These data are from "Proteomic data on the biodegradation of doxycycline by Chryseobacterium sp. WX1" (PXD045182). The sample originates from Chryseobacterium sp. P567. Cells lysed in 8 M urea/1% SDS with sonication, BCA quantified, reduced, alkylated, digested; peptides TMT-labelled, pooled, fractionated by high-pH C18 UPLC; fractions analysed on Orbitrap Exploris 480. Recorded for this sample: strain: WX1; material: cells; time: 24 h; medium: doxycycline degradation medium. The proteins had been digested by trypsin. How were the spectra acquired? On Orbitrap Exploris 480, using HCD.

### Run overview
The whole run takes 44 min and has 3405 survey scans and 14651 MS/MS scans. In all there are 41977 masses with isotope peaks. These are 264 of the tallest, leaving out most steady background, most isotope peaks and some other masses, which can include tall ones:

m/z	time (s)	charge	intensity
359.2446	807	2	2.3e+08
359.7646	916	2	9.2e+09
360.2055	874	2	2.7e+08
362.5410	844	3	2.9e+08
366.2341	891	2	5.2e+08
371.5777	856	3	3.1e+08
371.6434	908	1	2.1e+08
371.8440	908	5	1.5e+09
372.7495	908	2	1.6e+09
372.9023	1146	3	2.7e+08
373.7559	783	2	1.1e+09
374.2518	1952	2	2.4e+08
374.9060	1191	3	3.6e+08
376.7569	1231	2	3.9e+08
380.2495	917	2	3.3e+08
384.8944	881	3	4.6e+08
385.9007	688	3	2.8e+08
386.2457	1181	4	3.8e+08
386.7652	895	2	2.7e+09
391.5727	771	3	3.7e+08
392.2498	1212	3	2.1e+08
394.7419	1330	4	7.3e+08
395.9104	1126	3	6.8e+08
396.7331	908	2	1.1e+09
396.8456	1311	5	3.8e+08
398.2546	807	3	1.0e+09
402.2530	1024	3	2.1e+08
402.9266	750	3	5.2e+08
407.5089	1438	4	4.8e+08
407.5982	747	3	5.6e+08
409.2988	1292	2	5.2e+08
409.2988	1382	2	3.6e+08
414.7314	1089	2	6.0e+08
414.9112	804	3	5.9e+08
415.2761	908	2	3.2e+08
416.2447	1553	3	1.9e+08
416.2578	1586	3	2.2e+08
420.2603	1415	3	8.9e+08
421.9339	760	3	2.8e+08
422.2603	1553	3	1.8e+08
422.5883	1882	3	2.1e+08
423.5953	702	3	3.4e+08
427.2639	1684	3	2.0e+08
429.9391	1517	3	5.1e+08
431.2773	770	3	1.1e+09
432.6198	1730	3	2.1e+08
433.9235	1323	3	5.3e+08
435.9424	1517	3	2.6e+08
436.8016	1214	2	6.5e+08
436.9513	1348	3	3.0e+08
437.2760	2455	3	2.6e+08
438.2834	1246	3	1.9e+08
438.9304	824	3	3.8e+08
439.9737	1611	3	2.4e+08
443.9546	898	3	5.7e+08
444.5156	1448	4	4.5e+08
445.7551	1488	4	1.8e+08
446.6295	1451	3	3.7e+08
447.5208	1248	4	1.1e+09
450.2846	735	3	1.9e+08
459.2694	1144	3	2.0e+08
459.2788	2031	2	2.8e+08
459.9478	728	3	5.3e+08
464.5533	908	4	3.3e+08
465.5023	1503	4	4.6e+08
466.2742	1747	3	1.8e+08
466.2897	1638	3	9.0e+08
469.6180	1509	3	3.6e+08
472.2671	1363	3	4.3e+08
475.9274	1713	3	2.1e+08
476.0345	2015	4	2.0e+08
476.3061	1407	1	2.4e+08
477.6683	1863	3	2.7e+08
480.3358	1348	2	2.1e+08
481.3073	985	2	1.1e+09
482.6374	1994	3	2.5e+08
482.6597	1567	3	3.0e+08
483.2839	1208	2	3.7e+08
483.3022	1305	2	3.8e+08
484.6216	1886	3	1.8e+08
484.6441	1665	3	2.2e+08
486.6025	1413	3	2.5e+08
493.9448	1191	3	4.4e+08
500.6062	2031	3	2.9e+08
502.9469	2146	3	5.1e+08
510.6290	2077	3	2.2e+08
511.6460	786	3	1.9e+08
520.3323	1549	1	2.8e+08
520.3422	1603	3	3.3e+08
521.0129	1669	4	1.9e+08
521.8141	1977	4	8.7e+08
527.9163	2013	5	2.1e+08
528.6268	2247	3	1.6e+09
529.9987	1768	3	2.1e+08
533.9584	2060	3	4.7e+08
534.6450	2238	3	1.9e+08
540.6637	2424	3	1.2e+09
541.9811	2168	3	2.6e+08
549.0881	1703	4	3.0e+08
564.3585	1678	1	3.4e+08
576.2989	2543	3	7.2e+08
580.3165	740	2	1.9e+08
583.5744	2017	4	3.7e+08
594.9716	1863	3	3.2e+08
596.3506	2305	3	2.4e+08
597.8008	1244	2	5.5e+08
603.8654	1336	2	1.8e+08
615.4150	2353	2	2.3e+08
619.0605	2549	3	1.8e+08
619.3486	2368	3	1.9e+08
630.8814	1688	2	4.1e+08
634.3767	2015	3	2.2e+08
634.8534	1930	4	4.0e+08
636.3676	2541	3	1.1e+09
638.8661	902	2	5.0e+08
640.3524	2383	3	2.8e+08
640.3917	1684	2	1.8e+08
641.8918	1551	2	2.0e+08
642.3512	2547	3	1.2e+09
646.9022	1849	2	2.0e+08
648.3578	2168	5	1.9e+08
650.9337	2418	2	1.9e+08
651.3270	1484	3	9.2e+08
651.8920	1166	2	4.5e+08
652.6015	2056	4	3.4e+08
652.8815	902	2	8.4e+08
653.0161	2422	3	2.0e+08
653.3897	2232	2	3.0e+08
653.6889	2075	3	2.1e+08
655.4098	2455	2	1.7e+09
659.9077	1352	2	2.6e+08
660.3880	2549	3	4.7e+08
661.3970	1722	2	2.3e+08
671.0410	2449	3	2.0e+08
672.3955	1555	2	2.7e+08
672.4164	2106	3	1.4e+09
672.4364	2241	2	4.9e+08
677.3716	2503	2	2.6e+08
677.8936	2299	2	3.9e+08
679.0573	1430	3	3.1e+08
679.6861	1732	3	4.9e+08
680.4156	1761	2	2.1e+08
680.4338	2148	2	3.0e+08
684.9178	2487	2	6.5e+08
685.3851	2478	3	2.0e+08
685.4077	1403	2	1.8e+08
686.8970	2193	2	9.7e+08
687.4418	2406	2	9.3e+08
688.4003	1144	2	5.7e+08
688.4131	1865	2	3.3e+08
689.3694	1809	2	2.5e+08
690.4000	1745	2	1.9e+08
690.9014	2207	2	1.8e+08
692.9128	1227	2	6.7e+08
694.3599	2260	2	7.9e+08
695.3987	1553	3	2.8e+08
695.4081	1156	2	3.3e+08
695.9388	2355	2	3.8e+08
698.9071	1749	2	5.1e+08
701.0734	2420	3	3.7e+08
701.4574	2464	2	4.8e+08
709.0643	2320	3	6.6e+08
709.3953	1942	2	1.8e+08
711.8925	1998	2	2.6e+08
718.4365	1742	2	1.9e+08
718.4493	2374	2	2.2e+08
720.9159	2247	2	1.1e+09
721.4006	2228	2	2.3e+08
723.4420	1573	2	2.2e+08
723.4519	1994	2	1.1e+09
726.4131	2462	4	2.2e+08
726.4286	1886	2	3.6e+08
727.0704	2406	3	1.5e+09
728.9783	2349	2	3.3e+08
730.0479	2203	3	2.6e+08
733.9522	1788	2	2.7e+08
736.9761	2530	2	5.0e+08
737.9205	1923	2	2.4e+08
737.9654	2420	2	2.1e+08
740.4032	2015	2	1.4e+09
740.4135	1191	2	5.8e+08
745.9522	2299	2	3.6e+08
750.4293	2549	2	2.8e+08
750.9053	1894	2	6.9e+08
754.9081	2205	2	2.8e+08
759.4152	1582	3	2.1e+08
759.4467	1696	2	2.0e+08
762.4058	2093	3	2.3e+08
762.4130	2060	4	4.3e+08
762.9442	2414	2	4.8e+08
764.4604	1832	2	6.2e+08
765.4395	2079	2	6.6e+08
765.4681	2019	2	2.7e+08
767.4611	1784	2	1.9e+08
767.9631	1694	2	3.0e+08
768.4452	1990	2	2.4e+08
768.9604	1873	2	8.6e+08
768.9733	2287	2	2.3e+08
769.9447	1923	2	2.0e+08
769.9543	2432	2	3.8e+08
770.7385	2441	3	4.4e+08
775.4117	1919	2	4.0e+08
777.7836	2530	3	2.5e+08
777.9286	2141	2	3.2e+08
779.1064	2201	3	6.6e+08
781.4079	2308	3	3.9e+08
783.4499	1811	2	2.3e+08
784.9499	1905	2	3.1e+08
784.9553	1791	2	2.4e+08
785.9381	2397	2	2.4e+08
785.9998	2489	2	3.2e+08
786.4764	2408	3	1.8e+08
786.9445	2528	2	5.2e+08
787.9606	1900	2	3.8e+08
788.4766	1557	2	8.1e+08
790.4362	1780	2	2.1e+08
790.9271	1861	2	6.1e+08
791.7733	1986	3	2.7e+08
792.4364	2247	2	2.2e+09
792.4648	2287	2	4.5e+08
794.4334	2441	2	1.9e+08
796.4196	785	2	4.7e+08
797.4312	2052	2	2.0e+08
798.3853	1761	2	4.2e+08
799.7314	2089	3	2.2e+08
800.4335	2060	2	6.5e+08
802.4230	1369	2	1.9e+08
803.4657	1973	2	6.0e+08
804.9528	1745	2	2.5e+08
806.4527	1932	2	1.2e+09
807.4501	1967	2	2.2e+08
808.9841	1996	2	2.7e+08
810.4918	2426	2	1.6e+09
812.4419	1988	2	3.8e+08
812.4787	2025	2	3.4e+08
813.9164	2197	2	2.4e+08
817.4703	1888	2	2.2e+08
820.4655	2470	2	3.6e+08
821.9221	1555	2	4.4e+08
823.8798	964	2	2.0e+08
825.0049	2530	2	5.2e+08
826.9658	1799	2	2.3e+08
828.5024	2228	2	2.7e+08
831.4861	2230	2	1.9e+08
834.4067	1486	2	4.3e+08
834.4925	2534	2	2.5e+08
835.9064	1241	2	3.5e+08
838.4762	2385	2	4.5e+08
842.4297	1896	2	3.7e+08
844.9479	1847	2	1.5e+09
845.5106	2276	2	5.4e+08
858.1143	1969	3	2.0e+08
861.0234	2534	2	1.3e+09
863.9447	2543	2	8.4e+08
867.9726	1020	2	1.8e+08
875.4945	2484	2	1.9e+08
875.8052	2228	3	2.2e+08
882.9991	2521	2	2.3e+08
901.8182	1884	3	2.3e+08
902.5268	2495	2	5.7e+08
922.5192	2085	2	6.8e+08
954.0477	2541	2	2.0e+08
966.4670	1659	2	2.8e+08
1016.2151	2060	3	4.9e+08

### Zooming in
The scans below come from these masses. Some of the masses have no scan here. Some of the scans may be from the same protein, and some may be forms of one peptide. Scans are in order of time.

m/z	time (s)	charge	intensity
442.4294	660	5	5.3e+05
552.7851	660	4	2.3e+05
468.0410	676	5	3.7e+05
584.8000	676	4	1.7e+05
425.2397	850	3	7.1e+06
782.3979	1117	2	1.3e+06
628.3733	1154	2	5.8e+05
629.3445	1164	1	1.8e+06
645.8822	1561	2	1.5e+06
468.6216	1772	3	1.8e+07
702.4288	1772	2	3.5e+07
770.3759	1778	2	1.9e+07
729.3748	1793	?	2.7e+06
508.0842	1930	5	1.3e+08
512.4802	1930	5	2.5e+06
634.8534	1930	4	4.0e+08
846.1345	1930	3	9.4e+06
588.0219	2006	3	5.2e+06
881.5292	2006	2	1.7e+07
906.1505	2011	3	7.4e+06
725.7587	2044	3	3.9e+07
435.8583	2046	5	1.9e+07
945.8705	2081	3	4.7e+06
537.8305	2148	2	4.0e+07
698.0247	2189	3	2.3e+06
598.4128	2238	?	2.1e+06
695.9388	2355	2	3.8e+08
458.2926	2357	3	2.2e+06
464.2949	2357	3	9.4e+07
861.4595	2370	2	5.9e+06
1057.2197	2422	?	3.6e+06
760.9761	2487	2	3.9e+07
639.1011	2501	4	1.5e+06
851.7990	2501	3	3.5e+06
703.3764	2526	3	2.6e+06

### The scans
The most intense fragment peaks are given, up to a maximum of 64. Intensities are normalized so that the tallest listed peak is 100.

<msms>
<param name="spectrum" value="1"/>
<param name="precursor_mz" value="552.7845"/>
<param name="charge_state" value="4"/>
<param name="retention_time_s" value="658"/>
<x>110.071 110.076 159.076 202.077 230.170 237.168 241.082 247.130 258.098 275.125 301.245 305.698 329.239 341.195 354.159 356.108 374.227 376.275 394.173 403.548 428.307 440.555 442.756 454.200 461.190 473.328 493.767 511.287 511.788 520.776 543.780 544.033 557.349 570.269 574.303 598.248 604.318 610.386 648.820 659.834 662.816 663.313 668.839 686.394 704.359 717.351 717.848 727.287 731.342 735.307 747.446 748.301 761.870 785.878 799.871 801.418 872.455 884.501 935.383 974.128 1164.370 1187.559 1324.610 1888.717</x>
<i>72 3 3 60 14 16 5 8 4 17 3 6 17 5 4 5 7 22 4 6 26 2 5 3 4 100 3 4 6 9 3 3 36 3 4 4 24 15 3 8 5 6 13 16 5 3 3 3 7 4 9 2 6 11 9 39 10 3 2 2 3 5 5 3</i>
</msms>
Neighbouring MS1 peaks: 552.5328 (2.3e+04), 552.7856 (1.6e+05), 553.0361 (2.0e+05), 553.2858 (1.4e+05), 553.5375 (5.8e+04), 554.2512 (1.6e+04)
Peptide call: [TMT6plex]-VVEEDAEGEHHHHPK[TMT6plex] (high, 99%)
Protein: Trigger factor (EU348_05580, A0A411DK03, Chryseobacterium indologenes)
Annotation: {"imm H": 110.071, "whole tag": 230.170, "y2^2": 237.168, "int. HH-28": 247.130, "int. HH": 275.125, "a1": 301.245, "y3^2": 305.698, "b1": 329.239, "y6^3": 341.195, "y4^2": 374.227, "y1": 376.275, "b2": 428.307, "y5^2": 442.756, "int. GEHH": 461.190, "y2": 473.328, "y6^2": 511.287, "b3": 557.349, "y8^2": 604.318, "y3": 610.386, "y9-18^2": 659.834, "b10^2": 662.816, "b10^2 13C": 663.313, "y9^2": 668.839, "b4": 686.394, "y10^2": 704.359, "b11^2": 731.342, "y4": 747.446, "y11^2": 761.870, "b12^2": 799.871, "b5": 801.418, "b6": 872.455, "y5": 884.501, "b9": 1187.559, "b10": 1324.610}

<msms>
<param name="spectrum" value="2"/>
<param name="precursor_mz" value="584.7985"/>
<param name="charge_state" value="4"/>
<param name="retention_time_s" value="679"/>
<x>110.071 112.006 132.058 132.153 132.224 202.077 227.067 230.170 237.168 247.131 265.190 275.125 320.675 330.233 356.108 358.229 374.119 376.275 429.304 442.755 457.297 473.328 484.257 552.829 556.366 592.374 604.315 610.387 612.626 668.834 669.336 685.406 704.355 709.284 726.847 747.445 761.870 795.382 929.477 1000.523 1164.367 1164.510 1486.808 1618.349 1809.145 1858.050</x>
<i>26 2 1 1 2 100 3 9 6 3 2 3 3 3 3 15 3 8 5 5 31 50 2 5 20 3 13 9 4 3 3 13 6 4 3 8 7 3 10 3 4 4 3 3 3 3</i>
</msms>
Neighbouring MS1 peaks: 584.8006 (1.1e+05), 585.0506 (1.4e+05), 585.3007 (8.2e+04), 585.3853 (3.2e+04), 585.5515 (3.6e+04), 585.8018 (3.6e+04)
Relative to scan 1, the neutral mass is about 128.06 Da heavier. The peaks in common include scan 1's y2^2, y3, y4, y5^2, y8^2, y9^2, y10^2 and y11^2. Shifted by that mass: that scan's b1 to 457.297 (b2 here), b2 to 556.366 (b3 here), b3 to 685.406 (b4 here), b5 to 929.477 (b6 here), b6 to 1000.523 (b7 here).
Peptide call: [TMT6plex]-QVVEEDAEGEHHHHPK[TMT6plex] (high, 99%)
Protein: Trigger factor (EU348_05580, A0A411DK03, Chryseobacterium indologenes)
Annotation: {"imm H": 110.071, "whole tag": 230.170, "y2^2": 237.168, "int. HH-28": 247.131, "int. HH": 275.125, "a1": 330.233, "int. EED-18": 356.108, "b1": 358.229, "int. EED": 374.119, "y1": 376.275, "a2": 429.304, "y5^2": 442.755, "b2": 457.297, "y2": 473.328, "b3": 556.366, "y3-18": 592.374, "y8^2": 604.315, "y3": 610.387, "y9^2": 668.834, "y9^2 13C": 669.336, "b4": 685.406, "y10^2": 704.355, "b11^2": 726.847, "y4": 747.445, "y11^2": 761.870, "b6": 929.477, "b7": 1000.523}

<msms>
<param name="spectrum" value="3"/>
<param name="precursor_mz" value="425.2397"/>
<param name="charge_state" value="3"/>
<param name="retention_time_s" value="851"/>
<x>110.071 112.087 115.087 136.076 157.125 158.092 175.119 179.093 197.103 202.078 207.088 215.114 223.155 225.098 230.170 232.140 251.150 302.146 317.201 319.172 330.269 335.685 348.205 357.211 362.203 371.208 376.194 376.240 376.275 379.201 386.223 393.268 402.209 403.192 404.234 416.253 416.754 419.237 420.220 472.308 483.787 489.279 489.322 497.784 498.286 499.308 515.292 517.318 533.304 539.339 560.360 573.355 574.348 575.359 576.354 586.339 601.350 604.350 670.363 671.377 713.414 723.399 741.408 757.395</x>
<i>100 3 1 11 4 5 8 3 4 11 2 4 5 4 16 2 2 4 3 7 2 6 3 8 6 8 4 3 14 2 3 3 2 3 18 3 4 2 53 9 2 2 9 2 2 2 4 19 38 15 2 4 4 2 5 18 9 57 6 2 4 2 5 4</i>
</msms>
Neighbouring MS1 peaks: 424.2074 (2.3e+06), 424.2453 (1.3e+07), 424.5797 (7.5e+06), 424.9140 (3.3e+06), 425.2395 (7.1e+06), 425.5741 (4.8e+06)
Peptide call: [TMT6plex]-SSISHITSGR (high, 99%)
Protein: XRE family transcriptional regulator (EG352_04190, A0AAD0YUT2, Chryseobacterium indologenes)
Annotation: {"imm H": 110.071, "imm R-17": 112.087, "y1-17": 158.092, "y1": 175.119, "int. SH-28": 197.103, "int. SH-18": 207.088, "y2-17": 215.114, "int. HI-28": 223.155, "int. SH": 225.098, "whole tag": 230.170, "y2": 232.140, "int. HI": 251.150, "y3-17": 302.146, "b1": 317.201, "y3": 319.172, "y6^2": 335.685, "b5-18^2": 362.203, "b5^2": 371.208, "a2": 376.240, "y7^2": 379.201, "b2-18": 386.223, "y4-18": 402.209, "y4-17": 403.192, "b2": 404.234, "parent-18^3": 419.237, "y4": 420.220, "a3": 489.322, "b3-18": 499.308, "y5-18": 515.292, "b3": 517.318, "y5": 533.304, "a4": 576.354, "b4-18": 586.339, "b4": 604.350, "y6": 670.363, "a5": 713.414, "b5-18": 723.399, "b5": 741.408, "y7": 757.395}

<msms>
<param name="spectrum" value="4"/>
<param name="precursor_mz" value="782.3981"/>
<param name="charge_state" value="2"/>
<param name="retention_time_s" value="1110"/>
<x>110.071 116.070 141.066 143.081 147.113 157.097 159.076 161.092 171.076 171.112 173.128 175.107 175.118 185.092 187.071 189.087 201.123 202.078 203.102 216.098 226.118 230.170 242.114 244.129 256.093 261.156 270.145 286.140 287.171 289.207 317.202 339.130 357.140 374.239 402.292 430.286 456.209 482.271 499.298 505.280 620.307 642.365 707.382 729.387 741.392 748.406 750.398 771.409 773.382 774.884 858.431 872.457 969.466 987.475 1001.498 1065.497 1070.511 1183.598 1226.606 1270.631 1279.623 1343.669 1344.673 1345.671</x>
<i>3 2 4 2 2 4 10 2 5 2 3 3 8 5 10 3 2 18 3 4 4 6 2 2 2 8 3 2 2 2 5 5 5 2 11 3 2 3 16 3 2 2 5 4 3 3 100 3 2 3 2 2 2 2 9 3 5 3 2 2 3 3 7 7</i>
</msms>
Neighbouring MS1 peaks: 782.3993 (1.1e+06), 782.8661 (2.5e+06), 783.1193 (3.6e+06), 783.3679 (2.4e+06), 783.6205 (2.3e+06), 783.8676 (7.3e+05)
Peptide call: [TMT6plex]-SIM[Oxidation]EETEPGAVR (high, 99%)
Protein: Ferritin-like domain-containing protein (EU348_22210, A0A411DTP0, Chryseobacterium indologenes)
Annotation: {"y1": 175.118, "whole tag": 230.170, "a1": 289.207, "b1": 317.202, "a2": 402.292, "b2": 430.286, "y5-17": 482.271, "y5": 499.298, "b4-64": 642.365, "y7": 729.387, "parent-64^2": 750.398, "b5-64": 771.409, "y8": 858.431, "b6-64": 872.457, "y9-18": 969.466, "y9": 987.475, "b7-64": 1001.498, "b7": 1065.497, "y10-64": 1070.511, "y11-64": 1183.598, "b10-64": 1226.606}

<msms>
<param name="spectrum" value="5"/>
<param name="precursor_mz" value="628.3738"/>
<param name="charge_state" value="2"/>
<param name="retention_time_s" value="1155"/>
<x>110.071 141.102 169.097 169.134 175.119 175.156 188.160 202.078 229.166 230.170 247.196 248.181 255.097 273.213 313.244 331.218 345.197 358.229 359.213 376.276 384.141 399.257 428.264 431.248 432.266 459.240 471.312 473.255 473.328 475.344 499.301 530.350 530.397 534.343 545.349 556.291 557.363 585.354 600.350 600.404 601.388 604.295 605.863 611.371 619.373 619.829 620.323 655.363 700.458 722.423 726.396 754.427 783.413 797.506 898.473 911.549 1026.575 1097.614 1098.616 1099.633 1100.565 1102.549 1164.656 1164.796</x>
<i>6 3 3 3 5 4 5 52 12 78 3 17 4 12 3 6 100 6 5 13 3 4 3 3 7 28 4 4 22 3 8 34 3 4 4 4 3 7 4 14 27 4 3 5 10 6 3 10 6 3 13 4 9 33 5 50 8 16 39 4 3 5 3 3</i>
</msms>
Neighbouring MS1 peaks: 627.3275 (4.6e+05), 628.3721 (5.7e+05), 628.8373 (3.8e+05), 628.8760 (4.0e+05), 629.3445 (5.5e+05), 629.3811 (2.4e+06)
Peptide call: [TMT6plex]-N[Deamidated]NPVAGPK[TMT6plex] (high, 99%)
Protein: Peptidase (EU348_12010, A0A411DNG6, Chryseobacterium indologenes)
Annotation: {"whole tag": 230.170, "b1": 345.197, "y1": 376.276, "y6^2": 399.257, "a2": 431.248, "b2": 459.240, "y2": 473.328, "y3": 530.350, "b3": 556.291, "y4": 601.388, "parent-18^2": 619.373, "b4": 655.363, "y5": 700.458, "b5": 726.396, "b6": 783.413, "y6": 797.506, "y7": 911.549}

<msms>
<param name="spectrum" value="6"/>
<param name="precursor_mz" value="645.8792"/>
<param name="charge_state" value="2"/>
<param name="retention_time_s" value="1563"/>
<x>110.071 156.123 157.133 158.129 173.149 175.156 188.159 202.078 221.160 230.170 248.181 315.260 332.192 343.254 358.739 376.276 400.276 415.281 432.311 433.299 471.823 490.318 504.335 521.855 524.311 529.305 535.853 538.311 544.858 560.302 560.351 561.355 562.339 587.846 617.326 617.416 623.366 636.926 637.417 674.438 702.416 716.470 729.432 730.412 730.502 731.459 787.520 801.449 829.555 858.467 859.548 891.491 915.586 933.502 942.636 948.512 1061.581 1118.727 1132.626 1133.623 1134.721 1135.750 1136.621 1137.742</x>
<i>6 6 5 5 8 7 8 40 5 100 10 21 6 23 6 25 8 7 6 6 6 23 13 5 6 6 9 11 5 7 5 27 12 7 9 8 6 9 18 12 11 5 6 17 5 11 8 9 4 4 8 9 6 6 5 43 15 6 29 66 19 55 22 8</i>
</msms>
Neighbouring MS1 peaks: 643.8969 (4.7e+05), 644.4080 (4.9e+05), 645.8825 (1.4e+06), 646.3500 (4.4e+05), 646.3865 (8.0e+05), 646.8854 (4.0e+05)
Peptide call: [TMT6plex]-IGC[Carbamidomethyl]GLAGGK[TMT6plex] (fairly high, 90%)
Protein: Appr-1-p processing protein (EU348_19280, A0A411DS63, Chryseobacterium indologenes)
Annotation: {"whole tag": 230.170, "a1": 315.260, "b1": 343.254, "y1": 376.276, "b2": 400.276, "y2": 433.299, "y3": 490.318, "b3": 560.302, "y4": 561.355, "b4": 617.326, "y5": 674.438, "a5": 702.416, "b5": 730.412, "y6": 731.459, "b6": 801.449, "b7": 858.467, "y7": 891.491, "y8": 948.512}

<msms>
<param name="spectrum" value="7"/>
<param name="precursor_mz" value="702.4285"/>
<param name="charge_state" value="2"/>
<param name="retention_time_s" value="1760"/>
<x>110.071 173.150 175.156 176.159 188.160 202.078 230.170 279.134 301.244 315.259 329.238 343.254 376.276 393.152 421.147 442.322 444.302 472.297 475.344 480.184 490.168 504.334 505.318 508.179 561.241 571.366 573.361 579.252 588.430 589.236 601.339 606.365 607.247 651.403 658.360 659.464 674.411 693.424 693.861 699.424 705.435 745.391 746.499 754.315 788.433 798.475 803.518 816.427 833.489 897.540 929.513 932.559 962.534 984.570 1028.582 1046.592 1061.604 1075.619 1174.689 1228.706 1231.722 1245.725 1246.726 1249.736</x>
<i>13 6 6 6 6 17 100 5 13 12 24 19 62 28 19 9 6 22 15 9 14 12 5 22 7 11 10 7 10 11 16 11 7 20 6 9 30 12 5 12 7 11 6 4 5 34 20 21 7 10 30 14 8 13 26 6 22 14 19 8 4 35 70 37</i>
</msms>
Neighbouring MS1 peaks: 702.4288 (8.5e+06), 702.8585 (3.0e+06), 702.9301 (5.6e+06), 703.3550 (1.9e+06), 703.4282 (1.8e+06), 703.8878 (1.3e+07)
Peptide call: [TMT6plex]-VLEQVTEK[TMT6plex] (high, 99%)
Protein: Trigger factor (EU348_05580, A0A411DK03, Chryseobacterium indologenes)
Annotation: {"whole tag": 230.170, "a1": 301.244, "b1": 329.238, "y1": 376.276, "b2": 442.322, "y2": 505.318, "b3": 571.366, "y3": 606.365, "parent-18^2": 693.424, "b4": 699.424, "y4": 705.435, "y5": 833.489, "y6": 962.534, "b7": 1028.582, "y7": 1075.619}

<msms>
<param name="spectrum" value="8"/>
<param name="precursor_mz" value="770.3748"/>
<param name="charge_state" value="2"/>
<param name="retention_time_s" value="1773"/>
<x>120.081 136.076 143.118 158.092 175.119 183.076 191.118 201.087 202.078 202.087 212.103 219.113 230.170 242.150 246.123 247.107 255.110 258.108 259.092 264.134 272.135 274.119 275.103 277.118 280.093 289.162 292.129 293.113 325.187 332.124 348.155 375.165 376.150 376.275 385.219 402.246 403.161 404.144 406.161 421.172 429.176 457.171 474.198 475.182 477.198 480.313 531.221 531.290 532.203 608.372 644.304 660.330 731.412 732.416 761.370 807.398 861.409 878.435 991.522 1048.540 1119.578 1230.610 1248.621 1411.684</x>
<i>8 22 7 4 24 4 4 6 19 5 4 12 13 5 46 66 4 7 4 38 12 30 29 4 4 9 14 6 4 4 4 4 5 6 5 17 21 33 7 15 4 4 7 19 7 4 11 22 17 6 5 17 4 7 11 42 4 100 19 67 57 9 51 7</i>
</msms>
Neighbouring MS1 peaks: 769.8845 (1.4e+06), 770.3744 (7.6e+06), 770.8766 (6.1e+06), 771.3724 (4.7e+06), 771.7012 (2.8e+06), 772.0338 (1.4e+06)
Peptide call: QYEAGIAFEEINR (high, 99%)
Protein: Trigger factor (EU348_05580, A0A411DK03, Chryseobacterium indologenes)
Annotation: {"imm F": 120.081, "imm Y": 136.076, "y1-17": 158.092, "y1": 175.119, "int. EA-18": 183.076, "int. AF-28": 191.118, "int. EA": 201.087, "int. AF": 219.113, "int. AGI": 242.150, "int. EAG": 258.108, "int. EE": 259.092, "a2": 264.134, "y2-17": 272.135, "b2-18": 274.119, "b2-17": 275.103, "int. FE": 277.118, "y2": 289.162, "b2": 292.129, "int. YE": 293.113, "int. AFE": 348.155, "y3-17": 385.219, "y3": 402.246, "b3-18": 403.161, "b3-17": 404.144, "int. FEE": 406.161, "b3": 421.172, "b4-18": 474.198, "b4-17": 475.182, "int. AFEE": 477.198, "b5-18": 531.221, "y4": 531.290, "b5-17": 532.203, "b6-18": 644.304, "y5": 660.330, "parent-18^2": 761.370, "y6": 807.398, "y7-17": 861.409, "y7": 878.435, "y8": 991.522, "y9": 1048.540, "y10": 1119.578, "y11-18": 1230.610, "y11": 1248.621, "y12": 1411.684}

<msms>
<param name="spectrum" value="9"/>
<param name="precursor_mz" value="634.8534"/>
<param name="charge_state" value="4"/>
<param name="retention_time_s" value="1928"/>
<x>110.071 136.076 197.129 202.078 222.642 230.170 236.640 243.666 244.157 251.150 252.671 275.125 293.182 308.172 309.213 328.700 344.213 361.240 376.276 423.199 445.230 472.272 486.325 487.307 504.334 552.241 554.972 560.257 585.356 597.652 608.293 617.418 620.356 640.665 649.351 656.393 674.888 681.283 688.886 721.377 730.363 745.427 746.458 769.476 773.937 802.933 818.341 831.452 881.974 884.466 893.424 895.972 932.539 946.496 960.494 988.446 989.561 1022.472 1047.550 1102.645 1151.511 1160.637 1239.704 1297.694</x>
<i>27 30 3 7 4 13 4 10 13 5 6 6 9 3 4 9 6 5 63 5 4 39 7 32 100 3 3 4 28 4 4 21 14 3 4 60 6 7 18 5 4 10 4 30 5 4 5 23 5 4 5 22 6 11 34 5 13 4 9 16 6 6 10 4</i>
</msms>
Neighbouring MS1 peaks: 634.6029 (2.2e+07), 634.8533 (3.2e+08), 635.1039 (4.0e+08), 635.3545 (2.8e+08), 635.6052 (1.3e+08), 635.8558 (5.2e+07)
Peptide call: [TMT6plex]-NQLAIYGIHHLGDEEIQK[TMT6plex] (high, 99%)
Protein: Trigger factor (EU348_05580, A0A411DK03, Chryseobacterium indologenes)
Annotation: {"imm H": 110.071, "imm Y": 136.076, "whole tag": 230.170, "y2-17^2": 244.157, "int. IH": 251.150, "y2^2": 252.671, "int. HH": 275.125, "int. GIH": 308.172, "y3^2": 309.213, "b1": 344.213, "y1": 376.276, "int. HLGD": 423.199, "int. GIHH": 445.230, "b2": 472.272, "y2-18": 486.325, "y2-17": 487.307, "y2": 504.334, "b3": 585.356, "b14^3": 597.652, "y3": 617.418, "b9^2": 620.356, "b15^3": 640.665, "y9^2": 649.351, "b4": 656.393, "b10^2": 688.886, "b11^2": 745.427, "y4": 746.458, "b5": 769.476, "b12^2": 773.937, "y12^2": 802.933, "b13^2": 831.452, "y13^2": 884.466, "b14^2": 895.972, "b6": 932.539, "b15^2": 960.494, "b7": 989.561, "y7": 1047.550, "b8": 1102.645, "y8": 1160.637, "b9": 1239.704, "y9": 1297.694}

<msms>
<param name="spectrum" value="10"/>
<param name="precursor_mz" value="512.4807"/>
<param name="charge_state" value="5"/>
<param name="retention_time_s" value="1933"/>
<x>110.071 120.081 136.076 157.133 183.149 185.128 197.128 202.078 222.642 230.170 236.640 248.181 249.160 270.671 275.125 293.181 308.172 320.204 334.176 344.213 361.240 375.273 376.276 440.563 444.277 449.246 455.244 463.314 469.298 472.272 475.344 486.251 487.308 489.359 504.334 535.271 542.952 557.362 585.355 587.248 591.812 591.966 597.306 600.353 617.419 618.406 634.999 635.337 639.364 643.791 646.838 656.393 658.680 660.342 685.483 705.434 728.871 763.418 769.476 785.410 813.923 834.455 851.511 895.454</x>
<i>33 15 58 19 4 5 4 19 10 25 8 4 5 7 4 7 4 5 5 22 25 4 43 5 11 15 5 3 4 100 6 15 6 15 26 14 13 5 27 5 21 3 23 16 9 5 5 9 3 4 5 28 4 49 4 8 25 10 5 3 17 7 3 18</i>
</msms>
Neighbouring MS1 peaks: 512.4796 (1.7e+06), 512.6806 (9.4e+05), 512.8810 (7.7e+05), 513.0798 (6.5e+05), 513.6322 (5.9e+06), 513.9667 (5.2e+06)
Against scan 9, this peptide measures about 21.98 Da heavier. The peaks in common include that scan's b1, b2, b3, b4, b5, y1, y2 and y3. Moved by the same mass, divided by the ion's charge: scan 9's y9^2 to 660.342, y12^2 to 813.923, y13^2 to 895.454.
Peptide call: [TMT6plex]-NQLAIYGIHHLGDEEIQK[TMT6plex], carrying a sodium ion in place of a proton (+21.982 Da) at an undetermined site (fairly high, 90%)
Protein: Trigger factor (EU348_05580, A0A411DK03, Chryseobacterium indologenes)
Annotation: {"imm H": 110.071, "imm Y": 136.076, "int. LA-28": 157.133, "int. LA": 185.128, "whole tag": 230.170, "int. HH": 275.125, "int. GIH": 308.172, "int. IYG": 334.176, "b1": 344.213, "y1": 376.276, "y9^3": 440.563, "a2": 444.277, "y5^2": 449.246, "b2-17": 455.244, "b2": 472.272, "y10^3": 486.251, "y2-17": 487.308, "y2": 504.334, "y7^2": 535.271, "y12^3": 542.952, "a3": 557.362, "b3": 585.355, "y8^2": 591.812, "y13^3": 597.306, "y3": 617.419, "y14^3": 634.999, "y14^3 13C": 635.337, "b4-17": 639.364, "b4": 656.393, "y15^3": 658.680, "y9^2": 660.342, "y10^2": 728.871, "b5": 769.476, "y11^2": 785.410, "y12^2": 813.923, "y13^2": 895.454}

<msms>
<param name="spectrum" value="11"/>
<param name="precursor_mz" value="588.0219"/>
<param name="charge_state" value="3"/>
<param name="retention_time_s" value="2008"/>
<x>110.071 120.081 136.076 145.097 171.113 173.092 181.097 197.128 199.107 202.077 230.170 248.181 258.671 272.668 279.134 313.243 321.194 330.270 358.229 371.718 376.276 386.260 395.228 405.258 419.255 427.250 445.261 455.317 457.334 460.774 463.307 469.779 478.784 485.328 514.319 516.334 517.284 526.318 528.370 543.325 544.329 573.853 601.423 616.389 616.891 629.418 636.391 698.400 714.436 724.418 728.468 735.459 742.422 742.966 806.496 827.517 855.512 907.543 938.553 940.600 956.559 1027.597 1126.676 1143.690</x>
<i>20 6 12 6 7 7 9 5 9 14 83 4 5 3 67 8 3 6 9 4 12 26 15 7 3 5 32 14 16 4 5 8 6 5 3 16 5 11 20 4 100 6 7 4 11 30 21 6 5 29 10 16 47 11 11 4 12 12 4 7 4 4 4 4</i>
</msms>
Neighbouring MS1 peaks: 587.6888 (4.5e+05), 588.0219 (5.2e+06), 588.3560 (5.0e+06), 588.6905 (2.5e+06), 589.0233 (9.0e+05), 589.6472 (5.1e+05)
Peptide call: [TMT6plex]-QSVPTITAVK[TMT6plex]PY (high, 99%)
Protein: cytochrome-c oxidase (ccoN, A0A411DKC2, Chryseobacterium indologenes)
Annotation: {"imm Y": 136.076, "int. TA-28": 145.097, "int. AV": 171.113, "int. TA": 173.092, "int. PT-18": 181.097, "int. VP": 197.128, "int. PT": 199.107, "whole tag": 230.170, "y2": 279.134, "b1": 358.229, "b2-18": 427.250, "b2": 445.261, "int. K[TMT6plex]P": 455.317, "int. VK[TMT6plex]": 457.334, "a3": 516.334, "b3-18": 526.318, "int. AVK[TMT6plex]": 528.370, "b3": 544.329, "int. TAVK[TMT6plex]": 629.418, "y3": 636.391, "a5": 714.436, "b5-18": 724.418, "y4": 735.459, "b5": 742.422, "y5": 806.496, "a6": 827.517, "b6": 855.512, "y6": 907.543, "b7-18": 938.553, "b7": 956.559, "b8": 1027.597}

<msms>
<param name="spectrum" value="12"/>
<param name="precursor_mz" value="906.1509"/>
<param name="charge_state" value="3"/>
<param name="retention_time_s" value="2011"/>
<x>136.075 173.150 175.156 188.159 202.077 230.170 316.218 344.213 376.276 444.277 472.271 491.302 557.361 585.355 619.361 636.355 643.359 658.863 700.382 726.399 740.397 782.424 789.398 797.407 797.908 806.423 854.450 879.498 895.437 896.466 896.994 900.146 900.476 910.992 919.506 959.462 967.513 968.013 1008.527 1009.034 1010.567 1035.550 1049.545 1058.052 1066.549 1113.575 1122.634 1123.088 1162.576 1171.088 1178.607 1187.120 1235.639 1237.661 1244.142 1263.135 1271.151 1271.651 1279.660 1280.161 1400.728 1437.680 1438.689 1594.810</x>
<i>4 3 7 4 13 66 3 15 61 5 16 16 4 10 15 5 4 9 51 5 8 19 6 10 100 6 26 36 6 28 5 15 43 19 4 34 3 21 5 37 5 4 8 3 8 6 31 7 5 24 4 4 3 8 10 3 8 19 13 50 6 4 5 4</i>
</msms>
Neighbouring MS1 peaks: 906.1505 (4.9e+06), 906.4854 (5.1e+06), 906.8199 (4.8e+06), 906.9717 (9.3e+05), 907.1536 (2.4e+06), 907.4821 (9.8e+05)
Peptide call: [TMT6plex]-NQLDGSDK[TMT6plex]YDILNYQDK[TMT6plex] (high, 99%)
Protein: Peptidase M16 (AOB46_20265, A0A0N0IU63, Chryseobacterium indologenes)
Annotation: {"imm Y": 136.075, "whole tag": 230.170, "a1": 316.218, "b1": 344.213, "y1": 376.276, "a2": 444.277, "b2": 472.271, "y2": 491.302, "a3": 557.361, "b3": 585.355, "y3": 619.361, "int. DK[TMT6plex]Y": 636.355, "b8^2": 658.863, "b4": 700.382, "b9^2": 740.397, "y4": 782.424, "b10-17^2": 789.398, "b10^2": 797.908, "b11^2": 854.450, "y10^2": 879.498, "y5": 896.466, "parent-18^3": 900.146, "parent-17^3": 900.476, "b12^2": 910.992, "b7": 959.462, "b13^2": 968.013, "y13^2": 1009.034, "b14^2": 1049.545, "y14^2": 1066.549, "b15^2": 1113.575, "y7": 1122.634, "y15^2": 1123.088, "b16-17^2": 1162.576, "b16^2": 1171.088, "y16-17^2": 1178.607, "y16^2": 1187.120, "y8": 1237.661, "y9": 1400.728, "b10": 1594.810}

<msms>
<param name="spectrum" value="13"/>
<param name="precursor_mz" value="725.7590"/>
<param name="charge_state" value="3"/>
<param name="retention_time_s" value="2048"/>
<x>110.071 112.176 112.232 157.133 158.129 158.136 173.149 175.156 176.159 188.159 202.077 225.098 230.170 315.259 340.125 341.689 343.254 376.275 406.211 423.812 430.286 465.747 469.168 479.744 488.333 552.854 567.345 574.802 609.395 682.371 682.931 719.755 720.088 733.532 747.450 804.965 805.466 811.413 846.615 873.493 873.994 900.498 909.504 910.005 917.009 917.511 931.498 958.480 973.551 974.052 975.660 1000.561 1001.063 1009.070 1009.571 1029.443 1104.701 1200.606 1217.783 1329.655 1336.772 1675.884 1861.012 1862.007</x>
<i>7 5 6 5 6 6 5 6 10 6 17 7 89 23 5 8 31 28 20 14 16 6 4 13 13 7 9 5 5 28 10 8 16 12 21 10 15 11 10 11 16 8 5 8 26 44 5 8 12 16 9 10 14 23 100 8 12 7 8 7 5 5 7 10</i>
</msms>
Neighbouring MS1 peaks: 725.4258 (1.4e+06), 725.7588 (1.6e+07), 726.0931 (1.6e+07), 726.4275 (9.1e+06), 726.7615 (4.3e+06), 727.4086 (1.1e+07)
Peptide call: [TMT6plex]-ISHDEFLEELK[TMT6plex]K[TMT6plex] (high, 99%)
Protein: Trigger factor (EU348_05580, A0A411DK03, Chryseobacterium indologenes)
Annotation: {"imm H": 110.071, "int. SH": 225.098, "whole tag": 230.170, "a1": 315.259, "int. SHD": 340.125, "b4^2": 341.689, "b1": 343.254, "y1": 376.275, "b5^2": 406.211, "y3^2": 423.812, "b2": 430.286, "int. SHDE": 469.168, "b6^2": 479.744, "y4^2": 488.333, "y5^2": 552.854, "b3": 567.345, "y6^2": 609.395, "b4": 682.371, "y7^2": 682.931, "parent-18^3": 719.755, "parent-17^3": 720.088, "y2": 733.532, "y8^2": 747.450, "y9^2": 804.965, "y9^2 13C": 805.466, "b5": 811.413, "y3": 846.615, "y10^2": 873.493, "y10^2 13C": 873.994, "b11^2": 900.498, "y11^2": 917.009, "y11^2 13C": 917.511, "b6": 958.480, "y4": 975.660, "y5": 1104.701, "b8": 1200.606, "y6": 1217.783, "b9": 1329.655}

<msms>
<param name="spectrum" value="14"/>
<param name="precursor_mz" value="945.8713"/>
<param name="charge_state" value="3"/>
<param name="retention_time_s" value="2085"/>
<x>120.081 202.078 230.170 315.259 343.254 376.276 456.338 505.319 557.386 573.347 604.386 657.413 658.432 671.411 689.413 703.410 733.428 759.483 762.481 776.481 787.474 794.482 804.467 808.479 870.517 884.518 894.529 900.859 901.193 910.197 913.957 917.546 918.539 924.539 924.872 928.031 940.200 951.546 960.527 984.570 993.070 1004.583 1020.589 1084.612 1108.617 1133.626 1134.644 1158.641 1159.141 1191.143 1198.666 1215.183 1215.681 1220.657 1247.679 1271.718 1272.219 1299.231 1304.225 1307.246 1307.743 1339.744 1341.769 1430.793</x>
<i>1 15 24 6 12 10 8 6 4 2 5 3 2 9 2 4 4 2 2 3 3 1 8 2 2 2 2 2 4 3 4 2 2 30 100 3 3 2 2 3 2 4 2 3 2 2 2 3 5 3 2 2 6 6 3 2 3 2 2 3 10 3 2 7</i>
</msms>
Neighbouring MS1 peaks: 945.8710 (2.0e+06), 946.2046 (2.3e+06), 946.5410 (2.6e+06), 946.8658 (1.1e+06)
Peptide call: [TMT6plex]-IITTEM[Oxidation]NK[TMT6plex]PISESIAEVEK[TMT6plex] (high, 99%)
Protein: Aldehyde dehydrogenase family protein (EG352_12460, A0AAD0YX26, Chryseobacterium indologenes)
Annotation: {"whole tag": 230.170, "a1": 315.259, "b1": 343.254, "y1": 376.276, "b2": 456.338, "y2": 505.319, "b3": 557.386, "y3": 604.386, "b4": 658.432, "b8^2": 703.410, "y4": 733.428, "a5": 759.483, "b5": 787.474, "y5": 804.467, "b10^2": 808.479, "b6-64": 870.517, "y12^2": 894.529, "y6": 917.546, "parent-64^3": 924.539, "parent-17^3": 940.200, "y13^2": 951.546, "y7": 1004.583, "y8": 1133.626, "y9": 1220.657, "y11": 1430.793}

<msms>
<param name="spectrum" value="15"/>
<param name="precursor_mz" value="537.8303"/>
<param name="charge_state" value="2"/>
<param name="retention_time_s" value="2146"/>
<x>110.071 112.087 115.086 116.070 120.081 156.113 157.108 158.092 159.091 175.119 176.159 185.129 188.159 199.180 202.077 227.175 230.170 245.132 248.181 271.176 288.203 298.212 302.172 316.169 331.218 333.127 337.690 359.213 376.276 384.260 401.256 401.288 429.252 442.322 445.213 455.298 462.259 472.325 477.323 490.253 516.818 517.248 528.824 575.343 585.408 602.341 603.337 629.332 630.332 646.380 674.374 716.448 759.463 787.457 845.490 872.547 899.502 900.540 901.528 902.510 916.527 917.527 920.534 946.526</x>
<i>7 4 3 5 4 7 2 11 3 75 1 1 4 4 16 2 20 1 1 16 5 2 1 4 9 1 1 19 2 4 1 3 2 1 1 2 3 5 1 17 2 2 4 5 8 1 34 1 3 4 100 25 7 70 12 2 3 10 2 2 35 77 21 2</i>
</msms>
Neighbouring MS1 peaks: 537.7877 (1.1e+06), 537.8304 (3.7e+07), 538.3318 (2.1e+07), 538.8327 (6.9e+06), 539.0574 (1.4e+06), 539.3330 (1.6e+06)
Peptide call: [TMT6plex]-EMLALIR (fairly high, 95%); [TMT6plex]-EMLALLR (very low, 5%)
These differ only by I and L, which have the same mass.
Protein: Fe-S cluster assembly ATPase SufC (sufC, A0A411DRM2, Chryseobacterium indologenes)
Annotation (best match): {"imm R-17": 112.087, "y1-18": 157.108, "y1-17": 158.092, "y1": 175.119, "int. LA": 185.129, "int. LI-28": 199.180, "int. LI": 227.175, "whole tag": 230.170, "int. ML": 245.132, "y2-17": 271.176, "y2": 288.203, "int. LAL": 298.212, "int. MLA": 316.169, "a1": 331.218, "b1": 359.213, "y3-17": 384.260, "y3": 401.288, "int. MLAL": 429.252, "y4-17": 455.298, "a2": 462.259, "y4": 472.325, "b2": 490.253, "parent-18^2": 528.824, "a3": 575.343, "y5": 585.408, "b3": 603.337, "a4": 646.380, "b4": 674.374, "y6": 716.448, "a5": 759.463, "b5": 787.457, "a6": 872.547, "b6": 900.540}

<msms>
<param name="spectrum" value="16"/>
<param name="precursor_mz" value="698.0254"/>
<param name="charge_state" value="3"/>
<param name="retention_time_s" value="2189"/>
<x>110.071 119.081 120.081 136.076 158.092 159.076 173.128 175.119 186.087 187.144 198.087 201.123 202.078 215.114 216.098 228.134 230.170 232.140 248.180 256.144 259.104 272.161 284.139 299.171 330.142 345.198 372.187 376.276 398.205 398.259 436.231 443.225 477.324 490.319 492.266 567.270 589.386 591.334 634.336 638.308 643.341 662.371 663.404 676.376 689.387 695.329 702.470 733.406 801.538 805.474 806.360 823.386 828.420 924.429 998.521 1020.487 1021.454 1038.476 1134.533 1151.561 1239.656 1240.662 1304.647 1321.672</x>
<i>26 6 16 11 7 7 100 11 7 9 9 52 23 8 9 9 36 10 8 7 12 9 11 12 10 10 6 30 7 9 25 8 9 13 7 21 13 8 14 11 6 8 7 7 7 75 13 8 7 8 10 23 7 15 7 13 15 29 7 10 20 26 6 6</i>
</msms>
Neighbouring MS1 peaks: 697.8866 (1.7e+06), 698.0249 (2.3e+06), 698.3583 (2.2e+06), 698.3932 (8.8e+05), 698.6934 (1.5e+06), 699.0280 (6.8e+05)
Peptide call: SLASGNIQGLINTQGAMGFGR (high, 99%)
Protein: cytochrome-c oxidase (ccoN, A0A411DKC2, Chryseobacterium indologenes)
Annotation: {"imm F": 120.081, "y1-17": 158.092, "int. AS": 159.076, "a2": 173.128, "y1": 175.119, "int. QG": 186.087, "int. NT-18": 198.087, "b2": 201.123, "y2-17": 215.114, "int. NT": 216.098, "int. NI": 228.134, "y2": 232.140, "int. SGN": 259.104, "b3": 272.161, "y5^2": 284.139, "int. IQG": 299.171, "int. ASGN": 330.142, "int. SGNI": 372.187, "b5-18": 398.205, "y4": 436.231, "y5": 567.270, "y6": 638.308, "b7": 643.341, "y7": 695.329, "y8-17": 806.360, "y8": 823.386, "b9": 828.420, "y9": 924.429, "y10-17": 1021.454, "y10": 1038.476, "y11-17": 1134.533, "y11": 1151.561, "y13-17": 1304.647, "y13": 1321.672}

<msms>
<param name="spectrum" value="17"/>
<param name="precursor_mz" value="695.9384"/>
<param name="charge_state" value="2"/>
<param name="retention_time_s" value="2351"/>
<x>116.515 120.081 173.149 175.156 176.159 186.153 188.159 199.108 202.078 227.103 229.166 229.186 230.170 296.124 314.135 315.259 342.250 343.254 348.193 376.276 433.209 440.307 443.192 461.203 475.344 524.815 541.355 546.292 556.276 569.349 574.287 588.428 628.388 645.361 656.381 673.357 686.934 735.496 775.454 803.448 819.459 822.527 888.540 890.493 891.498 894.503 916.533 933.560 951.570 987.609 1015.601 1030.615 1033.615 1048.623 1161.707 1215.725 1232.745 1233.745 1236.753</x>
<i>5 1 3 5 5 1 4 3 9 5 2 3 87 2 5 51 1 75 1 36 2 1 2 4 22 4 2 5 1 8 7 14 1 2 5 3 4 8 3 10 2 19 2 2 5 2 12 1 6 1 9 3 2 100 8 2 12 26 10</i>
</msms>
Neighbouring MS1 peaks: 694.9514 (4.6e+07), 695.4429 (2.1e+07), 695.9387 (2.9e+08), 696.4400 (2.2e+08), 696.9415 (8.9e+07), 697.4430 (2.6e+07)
Peptide call: [TMT6plex]-LPESFLVK[TMT6plex] (high, 99%)
Protein: Trigger factor (EU348_05580, A0A411DK03, Chryseobacterium indologenes)
Annotation: {"imm F": 120.081, "int. PE-28": 199.108, "int. PE": 227.103, "whole tag": 230.170, "int. PES-18": 296.124, "int. PES": 314.135, "a1": 315.259, "b1": 343.254, "int. SFL": 348.193, "y1": 376.276, "b2": 440.307, "int. PESF": 461.203, "y2": 475.344, "y7^2": 524.815, "a3": 541.355, "b3": 569.349, "int. PESFL": 574.287, "y3": 588.428, "a4": 628.388, "b4": 656.381, "int. PESFLV": 673.357, "parent-18^2": 686.934, "y4": 735.496, "a5": 775.454, "b5": 803.448, "y5": 822.527, "a6": 888.540, "b6": 916.533, "y6-18": 933.560, "y6": 951.570, "a7": 987.609, "b7": 1015.601, "y7-18": 1030.615, "y7": 1048.623}

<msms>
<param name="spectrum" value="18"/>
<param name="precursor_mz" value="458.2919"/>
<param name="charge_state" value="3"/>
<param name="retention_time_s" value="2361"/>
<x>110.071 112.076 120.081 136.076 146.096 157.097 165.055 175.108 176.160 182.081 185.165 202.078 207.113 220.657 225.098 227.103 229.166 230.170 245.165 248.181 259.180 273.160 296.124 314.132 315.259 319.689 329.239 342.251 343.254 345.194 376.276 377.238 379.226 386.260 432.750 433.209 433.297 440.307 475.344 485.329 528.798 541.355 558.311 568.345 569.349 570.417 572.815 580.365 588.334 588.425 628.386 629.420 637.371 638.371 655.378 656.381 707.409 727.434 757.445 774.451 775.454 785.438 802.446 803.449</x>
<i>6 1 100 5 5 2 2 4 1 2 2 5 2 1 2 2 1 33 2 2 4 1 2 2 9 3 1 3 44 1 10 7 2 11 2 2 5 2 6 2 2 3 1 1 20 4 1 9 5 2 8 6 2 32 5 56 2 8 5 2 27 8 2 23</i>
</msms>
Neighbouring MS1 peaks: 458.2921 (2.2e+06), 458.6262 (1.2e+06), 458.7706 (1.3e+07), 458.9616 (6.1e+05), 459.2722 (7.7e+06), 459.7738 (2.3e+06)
Peptide call: not identified

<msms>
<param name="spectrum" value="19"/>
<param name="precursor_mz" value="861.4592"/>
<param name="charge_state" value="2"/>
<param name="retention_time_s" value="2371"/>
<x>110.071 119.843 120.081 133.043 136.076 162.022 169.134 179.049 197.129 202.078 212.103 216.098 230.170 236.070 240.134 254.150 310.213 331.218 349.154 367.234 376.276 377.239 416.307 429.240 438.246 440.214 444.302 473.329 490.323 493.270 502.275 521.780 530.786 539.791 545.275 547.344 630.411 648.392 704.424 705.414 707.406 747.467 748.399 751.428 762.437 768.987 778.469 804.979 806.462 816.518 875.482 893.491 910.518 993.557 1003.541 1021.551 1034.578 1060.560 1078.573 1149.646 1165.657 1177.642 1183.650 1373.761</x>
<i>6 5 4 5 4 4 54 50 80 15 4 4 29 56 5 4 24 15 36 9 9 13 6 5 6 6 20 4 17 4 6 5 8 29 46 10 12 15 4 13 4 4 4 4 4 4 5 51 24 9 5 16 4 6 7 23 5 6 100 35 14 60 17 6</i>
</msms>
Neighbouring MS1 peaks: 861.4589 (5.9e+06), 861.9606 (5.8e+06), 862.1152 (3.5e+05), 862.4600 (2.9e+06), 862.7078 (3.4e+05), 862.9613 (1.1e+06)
Peptide call: [TMT6plex]-FLGTGTSQGVPVIGC[Carbamidomethyl] (high, 99%)
Protein: MBL fold metallo-hydrolase (EG352_21405, A0AAD0Z0Q2, Chryseobacterium indologenes)
Annotation: {"imm F": 120.081, "imm C(cam)": 133.043, "int. VP-28": 169.134, "y1": 179.049, "int. VP": 197.129, "int. SQ": 216.098, "whole tag": 230.170, "y2": 236.070, "int. GVP": 254.150, "int. PVI": 310.213, "y3": 349.154, "int. PVIG": 367.234, "b1": 377.239, "b2": 490.323, "y5": 545.275, "b3": 547.344, "b4": 648.392, "b5": 705.414, "a6": 778.469, "b6": 806.462, "b7-18": 875.482, "b7": 893.491, "a8": 993.557, "b8-18": 1003.541, "b8": 1021.551, "b9-18": 1060.560, "b9": 1078.573, "a10": 1149.646, "b10": 1177.642, "b12": 1373.761}

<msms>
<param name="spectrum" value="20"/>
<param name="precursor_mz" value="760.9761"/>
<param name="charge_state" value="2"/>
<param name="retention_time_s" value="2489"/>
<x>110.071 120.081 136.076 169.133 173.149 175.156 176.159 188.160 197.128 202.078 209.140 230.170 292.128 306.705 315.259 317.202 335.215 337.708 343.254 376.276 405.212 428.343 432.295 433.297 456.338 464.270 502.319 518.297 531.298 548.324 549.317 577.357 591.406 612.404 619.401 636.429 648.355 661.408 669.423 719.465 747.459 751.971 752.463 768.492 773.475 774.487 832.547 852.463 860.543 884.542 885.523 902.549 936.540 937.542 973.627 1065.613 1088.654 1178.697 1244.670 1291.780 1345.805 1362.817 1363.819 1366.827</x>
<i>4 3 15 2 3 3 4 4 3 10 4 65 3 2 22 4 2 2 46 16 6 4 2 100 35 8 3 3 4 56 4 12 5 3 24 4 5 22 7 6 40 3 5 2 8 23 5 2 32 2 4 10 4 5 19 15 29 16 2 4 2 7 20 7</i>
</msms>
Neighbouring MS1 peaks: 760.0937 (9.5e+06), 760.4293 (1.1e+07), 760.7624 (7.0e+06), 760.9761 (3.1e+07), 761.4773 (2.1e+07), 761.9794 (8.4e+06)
Peptide call: [TMT6plex]-LIGSFLIDGK[TMT6plex] (medium, 65%); [TMT6plex]-LGISFLIDGK[TMT6plex] (very low, 10%); something else (very low, 25%)
The peaks leave doubt about the order of one residue pair.
Annotation (best match): {"imm F": 120.081, "whole tag": 230.170, "int. GSF": 292.128, "a1": 315.259, "b1": 343.254, "y1": 376.276, "int. IGSF": 405.212, "a2": 428.343, "y2": 433.297, "b2": 456.338, "y3-17": 531.298, "y3": 548.324, "y4": 661.408, "a5": 719.465, "b5": 747.459, "parent-18^2": 751.971, "parent-17^2": 752.463, "y5": 774.487, "a6": 832.547, "b6": 860.543, "b7": 973.627, "y8": 1065.613, "b8": 1088.654, "y9": 1178.697}

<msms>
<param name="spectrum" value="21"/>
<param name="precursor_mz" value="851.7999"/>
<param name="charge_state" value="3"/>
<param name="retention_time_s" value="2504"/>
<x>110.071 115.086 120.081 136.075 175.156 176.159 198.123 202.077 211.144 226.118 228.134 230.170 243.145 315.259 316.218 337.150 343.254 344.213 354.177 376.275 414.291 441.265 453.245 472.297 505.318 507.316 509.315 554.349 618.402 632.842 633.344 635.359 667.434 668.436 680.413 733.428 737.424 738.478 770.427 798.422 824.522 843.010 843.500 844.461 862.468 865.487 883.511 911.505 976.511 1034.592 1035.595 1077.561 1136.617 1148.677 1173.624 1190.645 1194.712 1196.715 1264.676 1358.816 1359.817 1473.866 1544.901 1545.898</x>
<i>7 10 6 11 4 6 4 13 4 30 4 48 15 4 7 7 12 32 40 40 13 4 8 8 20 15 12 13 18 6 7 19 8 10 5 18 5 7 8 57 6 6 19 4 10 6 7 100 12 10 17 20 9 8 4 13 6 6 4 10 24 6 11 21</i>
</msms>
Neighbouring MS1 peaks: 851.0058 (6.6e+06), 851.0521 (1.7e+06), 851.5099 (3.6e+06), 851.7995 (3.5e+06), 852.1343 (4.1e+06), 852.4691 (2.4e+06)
Peptide call: [TMT6plex]-IEYYLPQQVLTNEDLEK[TMT6plex] (high, 99%)
Protein: Ketoacyl-ACP synthase III (EU348_17395, A0A411DR63, Chryseobacterium indologenes)
Annotation: {"imm Y": 136.075, "int. PQ-28": 198.123, "int. LP": 211.144, "int. PQ": 226.118, "int. QV": 228.134, "whole tag": 230.170, "a1": 315.259, "b1": 343.254, "int. PQQ": 354.177, "y1": 376.275, "int. PQQV": 453.245, "b2": 472.297, "y2": 505.318, "y3": 618.402, "b3": 635.359, "y4": 733.428, "a4": 770.427, "b4": 798.422, "y5-18": 844.461, "y5": 862.468, "a5": 883.511, "b5": 911.505, "y6": 976.511, "y7": 1077.561, "b7": 1136.617, "y8-17": 1173.624, "y8": 1190.645, "b8": 1264.676}

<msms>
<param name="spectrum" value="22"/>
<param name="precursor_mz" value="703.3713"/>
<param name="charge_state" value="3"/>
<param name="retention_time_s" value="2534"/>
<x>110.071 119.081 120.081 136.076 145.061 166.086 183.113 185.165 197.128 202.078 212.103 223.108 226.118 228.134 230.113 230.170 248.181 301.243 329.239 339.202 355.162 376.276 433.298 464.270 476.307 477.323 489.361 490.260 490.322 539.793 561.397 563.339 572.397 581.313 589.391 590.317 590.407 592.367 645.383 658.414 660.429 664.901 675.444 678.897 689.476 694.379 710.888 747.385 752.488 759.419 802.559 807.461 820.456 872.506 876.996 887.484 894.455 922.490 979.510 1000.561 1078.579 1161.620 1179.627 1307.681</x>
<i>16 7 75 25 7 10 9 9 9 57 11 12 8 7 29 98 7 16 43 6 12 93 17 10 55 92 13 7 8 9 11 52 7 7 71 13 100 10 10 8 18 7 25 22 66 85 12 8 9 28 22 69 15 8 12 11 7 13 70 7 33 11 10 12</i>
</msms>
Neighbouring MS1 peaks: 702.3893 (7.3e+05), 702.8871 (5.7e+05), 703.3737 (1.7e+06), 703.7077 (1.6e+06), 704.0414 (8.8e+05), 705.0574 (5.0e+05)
Peptide call: [TMT6plex]-SLASGNIQGLINTQGAMGF (low, 60%); something else (low, 40%)
Protein: cytochrome-c oxidase (ccoN, A0A411DKC2, Chryseobacterium indologenes), if the peptide is right
Annotation: {"imm F": 120.081, "y1": 166.086, "y2": 223.108, "whole tag": 230.170, "b5": 645.383, "b6": 759.419, "b7": 872.506, "b8": 1000.561}

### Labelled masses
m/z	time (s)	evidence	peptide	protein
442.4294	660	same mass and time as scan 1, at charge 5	[TMT6plex]-VVEEDAEGEHHHHPK[TMT6plex]	Trigger factor (A0A411DK03)
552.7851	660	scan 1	[TMT6plex]-VVEEDAEGEHHHHPK[TMT6plex]	Trigger factor (A0A411DK03)
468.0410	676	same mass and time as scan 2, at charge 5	[TMT6plex]-QVVEEDAEGEHHHHPK[TMT6plex]	Trigger factor (A0A411DK03)
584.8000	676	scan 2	[TMT6plex]-QVVEEDAEGEHHHHPK[TMT6plex]	Trigger factor (A0A411DK03)
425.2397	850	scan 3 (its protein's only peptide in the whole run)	[TMT6plex]-SSISHITSGR	XRE family transcriptional regulator (A0AAD0YUT2) (rests on one peptide)
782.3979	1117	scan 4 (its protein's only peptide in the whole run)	[TMT6plex]-SIM[Oxidation]EETEPGAVR	Ferritin-like domain-containing protein (A0A411DTP0) (rests on one peptide)
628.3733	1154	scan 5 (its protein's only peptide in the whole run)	[TMT6plex]-N[Deamidated]NPVAGPK[TMT6plex]	Peptidase (A0A411DNG6) (rests on one peptide)
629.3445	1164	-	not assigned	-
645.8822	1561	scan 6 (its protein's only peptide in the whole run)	[TMT6plex]-IGC[Carbamidomethyl]GLAGGK[TMT6plex]	Appr-1-p processing protein (A0A411DS63) (rests on one peptide)
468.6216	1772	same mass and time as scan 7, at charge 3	[TMT6plex]-VLEQVTEK[TMT6plex]	Trigger factor (A0A411DK03)
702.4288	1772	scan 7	[TMT6plex]-VLEQVTEK[TMT6plex]	Trigger factor (A0A411DK03)
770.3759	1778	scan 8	QYEAGIAFEEINR	Trigger factor (A0A411DK03)
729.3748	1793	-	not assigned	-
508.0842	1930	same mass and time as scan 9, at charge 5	[TMT6plex]-NQLAIYGIHHLGDEEIQK[TMT6plex]	Trigger factor (A0A411DK03)
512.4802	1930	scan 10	[TMT6plex]-NQLAIYGIHHLGDEEIQK[TMT6plex] plus a sodium ion in place of a proton (+21.982 Da), site not determined	Trigger factor (A0A411DK03)
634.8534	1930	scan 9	[TMT6plex]-NQLAIYGIHHLGDEEIQK[TMT6plex]	Trigger factor (A0A411DK03)
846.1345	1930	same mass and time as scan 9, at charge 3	[TMT6plex]-NQLAIYGIHHLGDEEIQK[TMT6plex]	Trigger factor (A0A411DK03)
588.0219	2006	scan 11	[TMT6plex]-QSVPTITAVK[TMT6plex]PY	ccoN
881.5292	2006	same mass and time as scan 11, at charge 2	[TMT6plex]-QSVPTITAVK[TMT6plex]PY	ccoN
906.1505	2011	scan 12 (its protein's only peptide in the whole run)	[TMT6plex]-NQLDGSDK[TMT6plex]YDILNYQDK[TMT6plex]	Peptidase M16 (A0A0N0IU63) (rests on one peptide)
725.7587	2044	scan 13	[TMT6plex]-ISHDEFLEELK[TMT6plex]K[TMT6plex]	Trigger factor (A0A411DK03)
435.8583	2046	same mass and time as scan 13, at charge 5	[TMT6plex]-ISHDEFLEELK[TMT6plex]K[TMT6plex]	Trigger factor (A0A411DK03)
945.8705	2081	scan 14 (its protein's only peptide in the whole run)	[TMT6plex]-IITTEM[Oxidation]NK[TMT6plex]PISESIAEVEK[TMT6plex]	Aldehyde dehydrogenase family protein (A0AAD0YX26) (rests on one peptide)
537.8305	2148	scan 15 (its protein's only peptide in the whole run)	[TMT6plex]-EMLALIR	sufC (rests on one peptide)
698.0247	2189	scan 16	SLASGNIQGLINTQGAMGFGR	ccoN
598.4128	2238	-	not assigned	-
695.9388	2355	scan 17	[TMT6plex]-LPESFLVK[TMT6plex]	Trigger factor (A0A411DK03)
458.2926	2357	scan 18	not assigned	-
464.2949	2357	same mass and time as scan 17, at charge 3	[TMT6plex]-LPESFLVK[TMT6plex]	Trigger factor (A0A411DK03)
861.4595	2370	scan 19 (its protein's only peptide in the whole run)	[TMT6plex]-FLGTGTSQGVPVIGC[Carbamidomethyl]	MBL fold metallo-hydrolase (A0AAD0Z0Q2) (rests on one peptide)
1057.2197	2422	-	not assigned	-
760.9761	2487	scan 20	[TMT6plex]-LIGSFLIDGK[TMT6plex] (uncertain)	-
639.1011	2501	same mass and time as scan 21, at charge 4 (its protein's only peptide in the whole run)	[TMT6plex]-IEYYLPQQVLTNEDLEK[TMT6plex]	Ketoacyl-ACP synthase III (A0A411DR63) (rests on one peptide)
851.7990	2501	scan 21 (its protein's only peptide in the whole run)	[TMT6plex]-IEYYLPQQVLTNEDLEK[TMT6plex]	Ketoacyl-ACP synthase III (A0A411DR63) (rests on one peptide)
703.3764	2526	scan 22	[TMT6plex]-SLASGNIQGLINTQGAMGF (uncertain)	ccoN, if the peptide is right

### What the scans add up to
- Scans 1, 2, 7, 8, 9, 10, 13 and 17: 7 peptides of Trigger factor (EU348_05580, A0A411DK03, Chryseobacterium indologenes). These scans cover residues 57-69, 170-185, 300-307, 312-319, 377-394 and 433-444 of its 444 residues.
- Scans 11 and 16: 2 peptides of cytochrome-c oxidase (ccoN, A0A411DKC2, Chryseobacterium indologenes). These scans cover residues 57-77 and 547-558 of its 759 residues. Scan 22 may belong here too.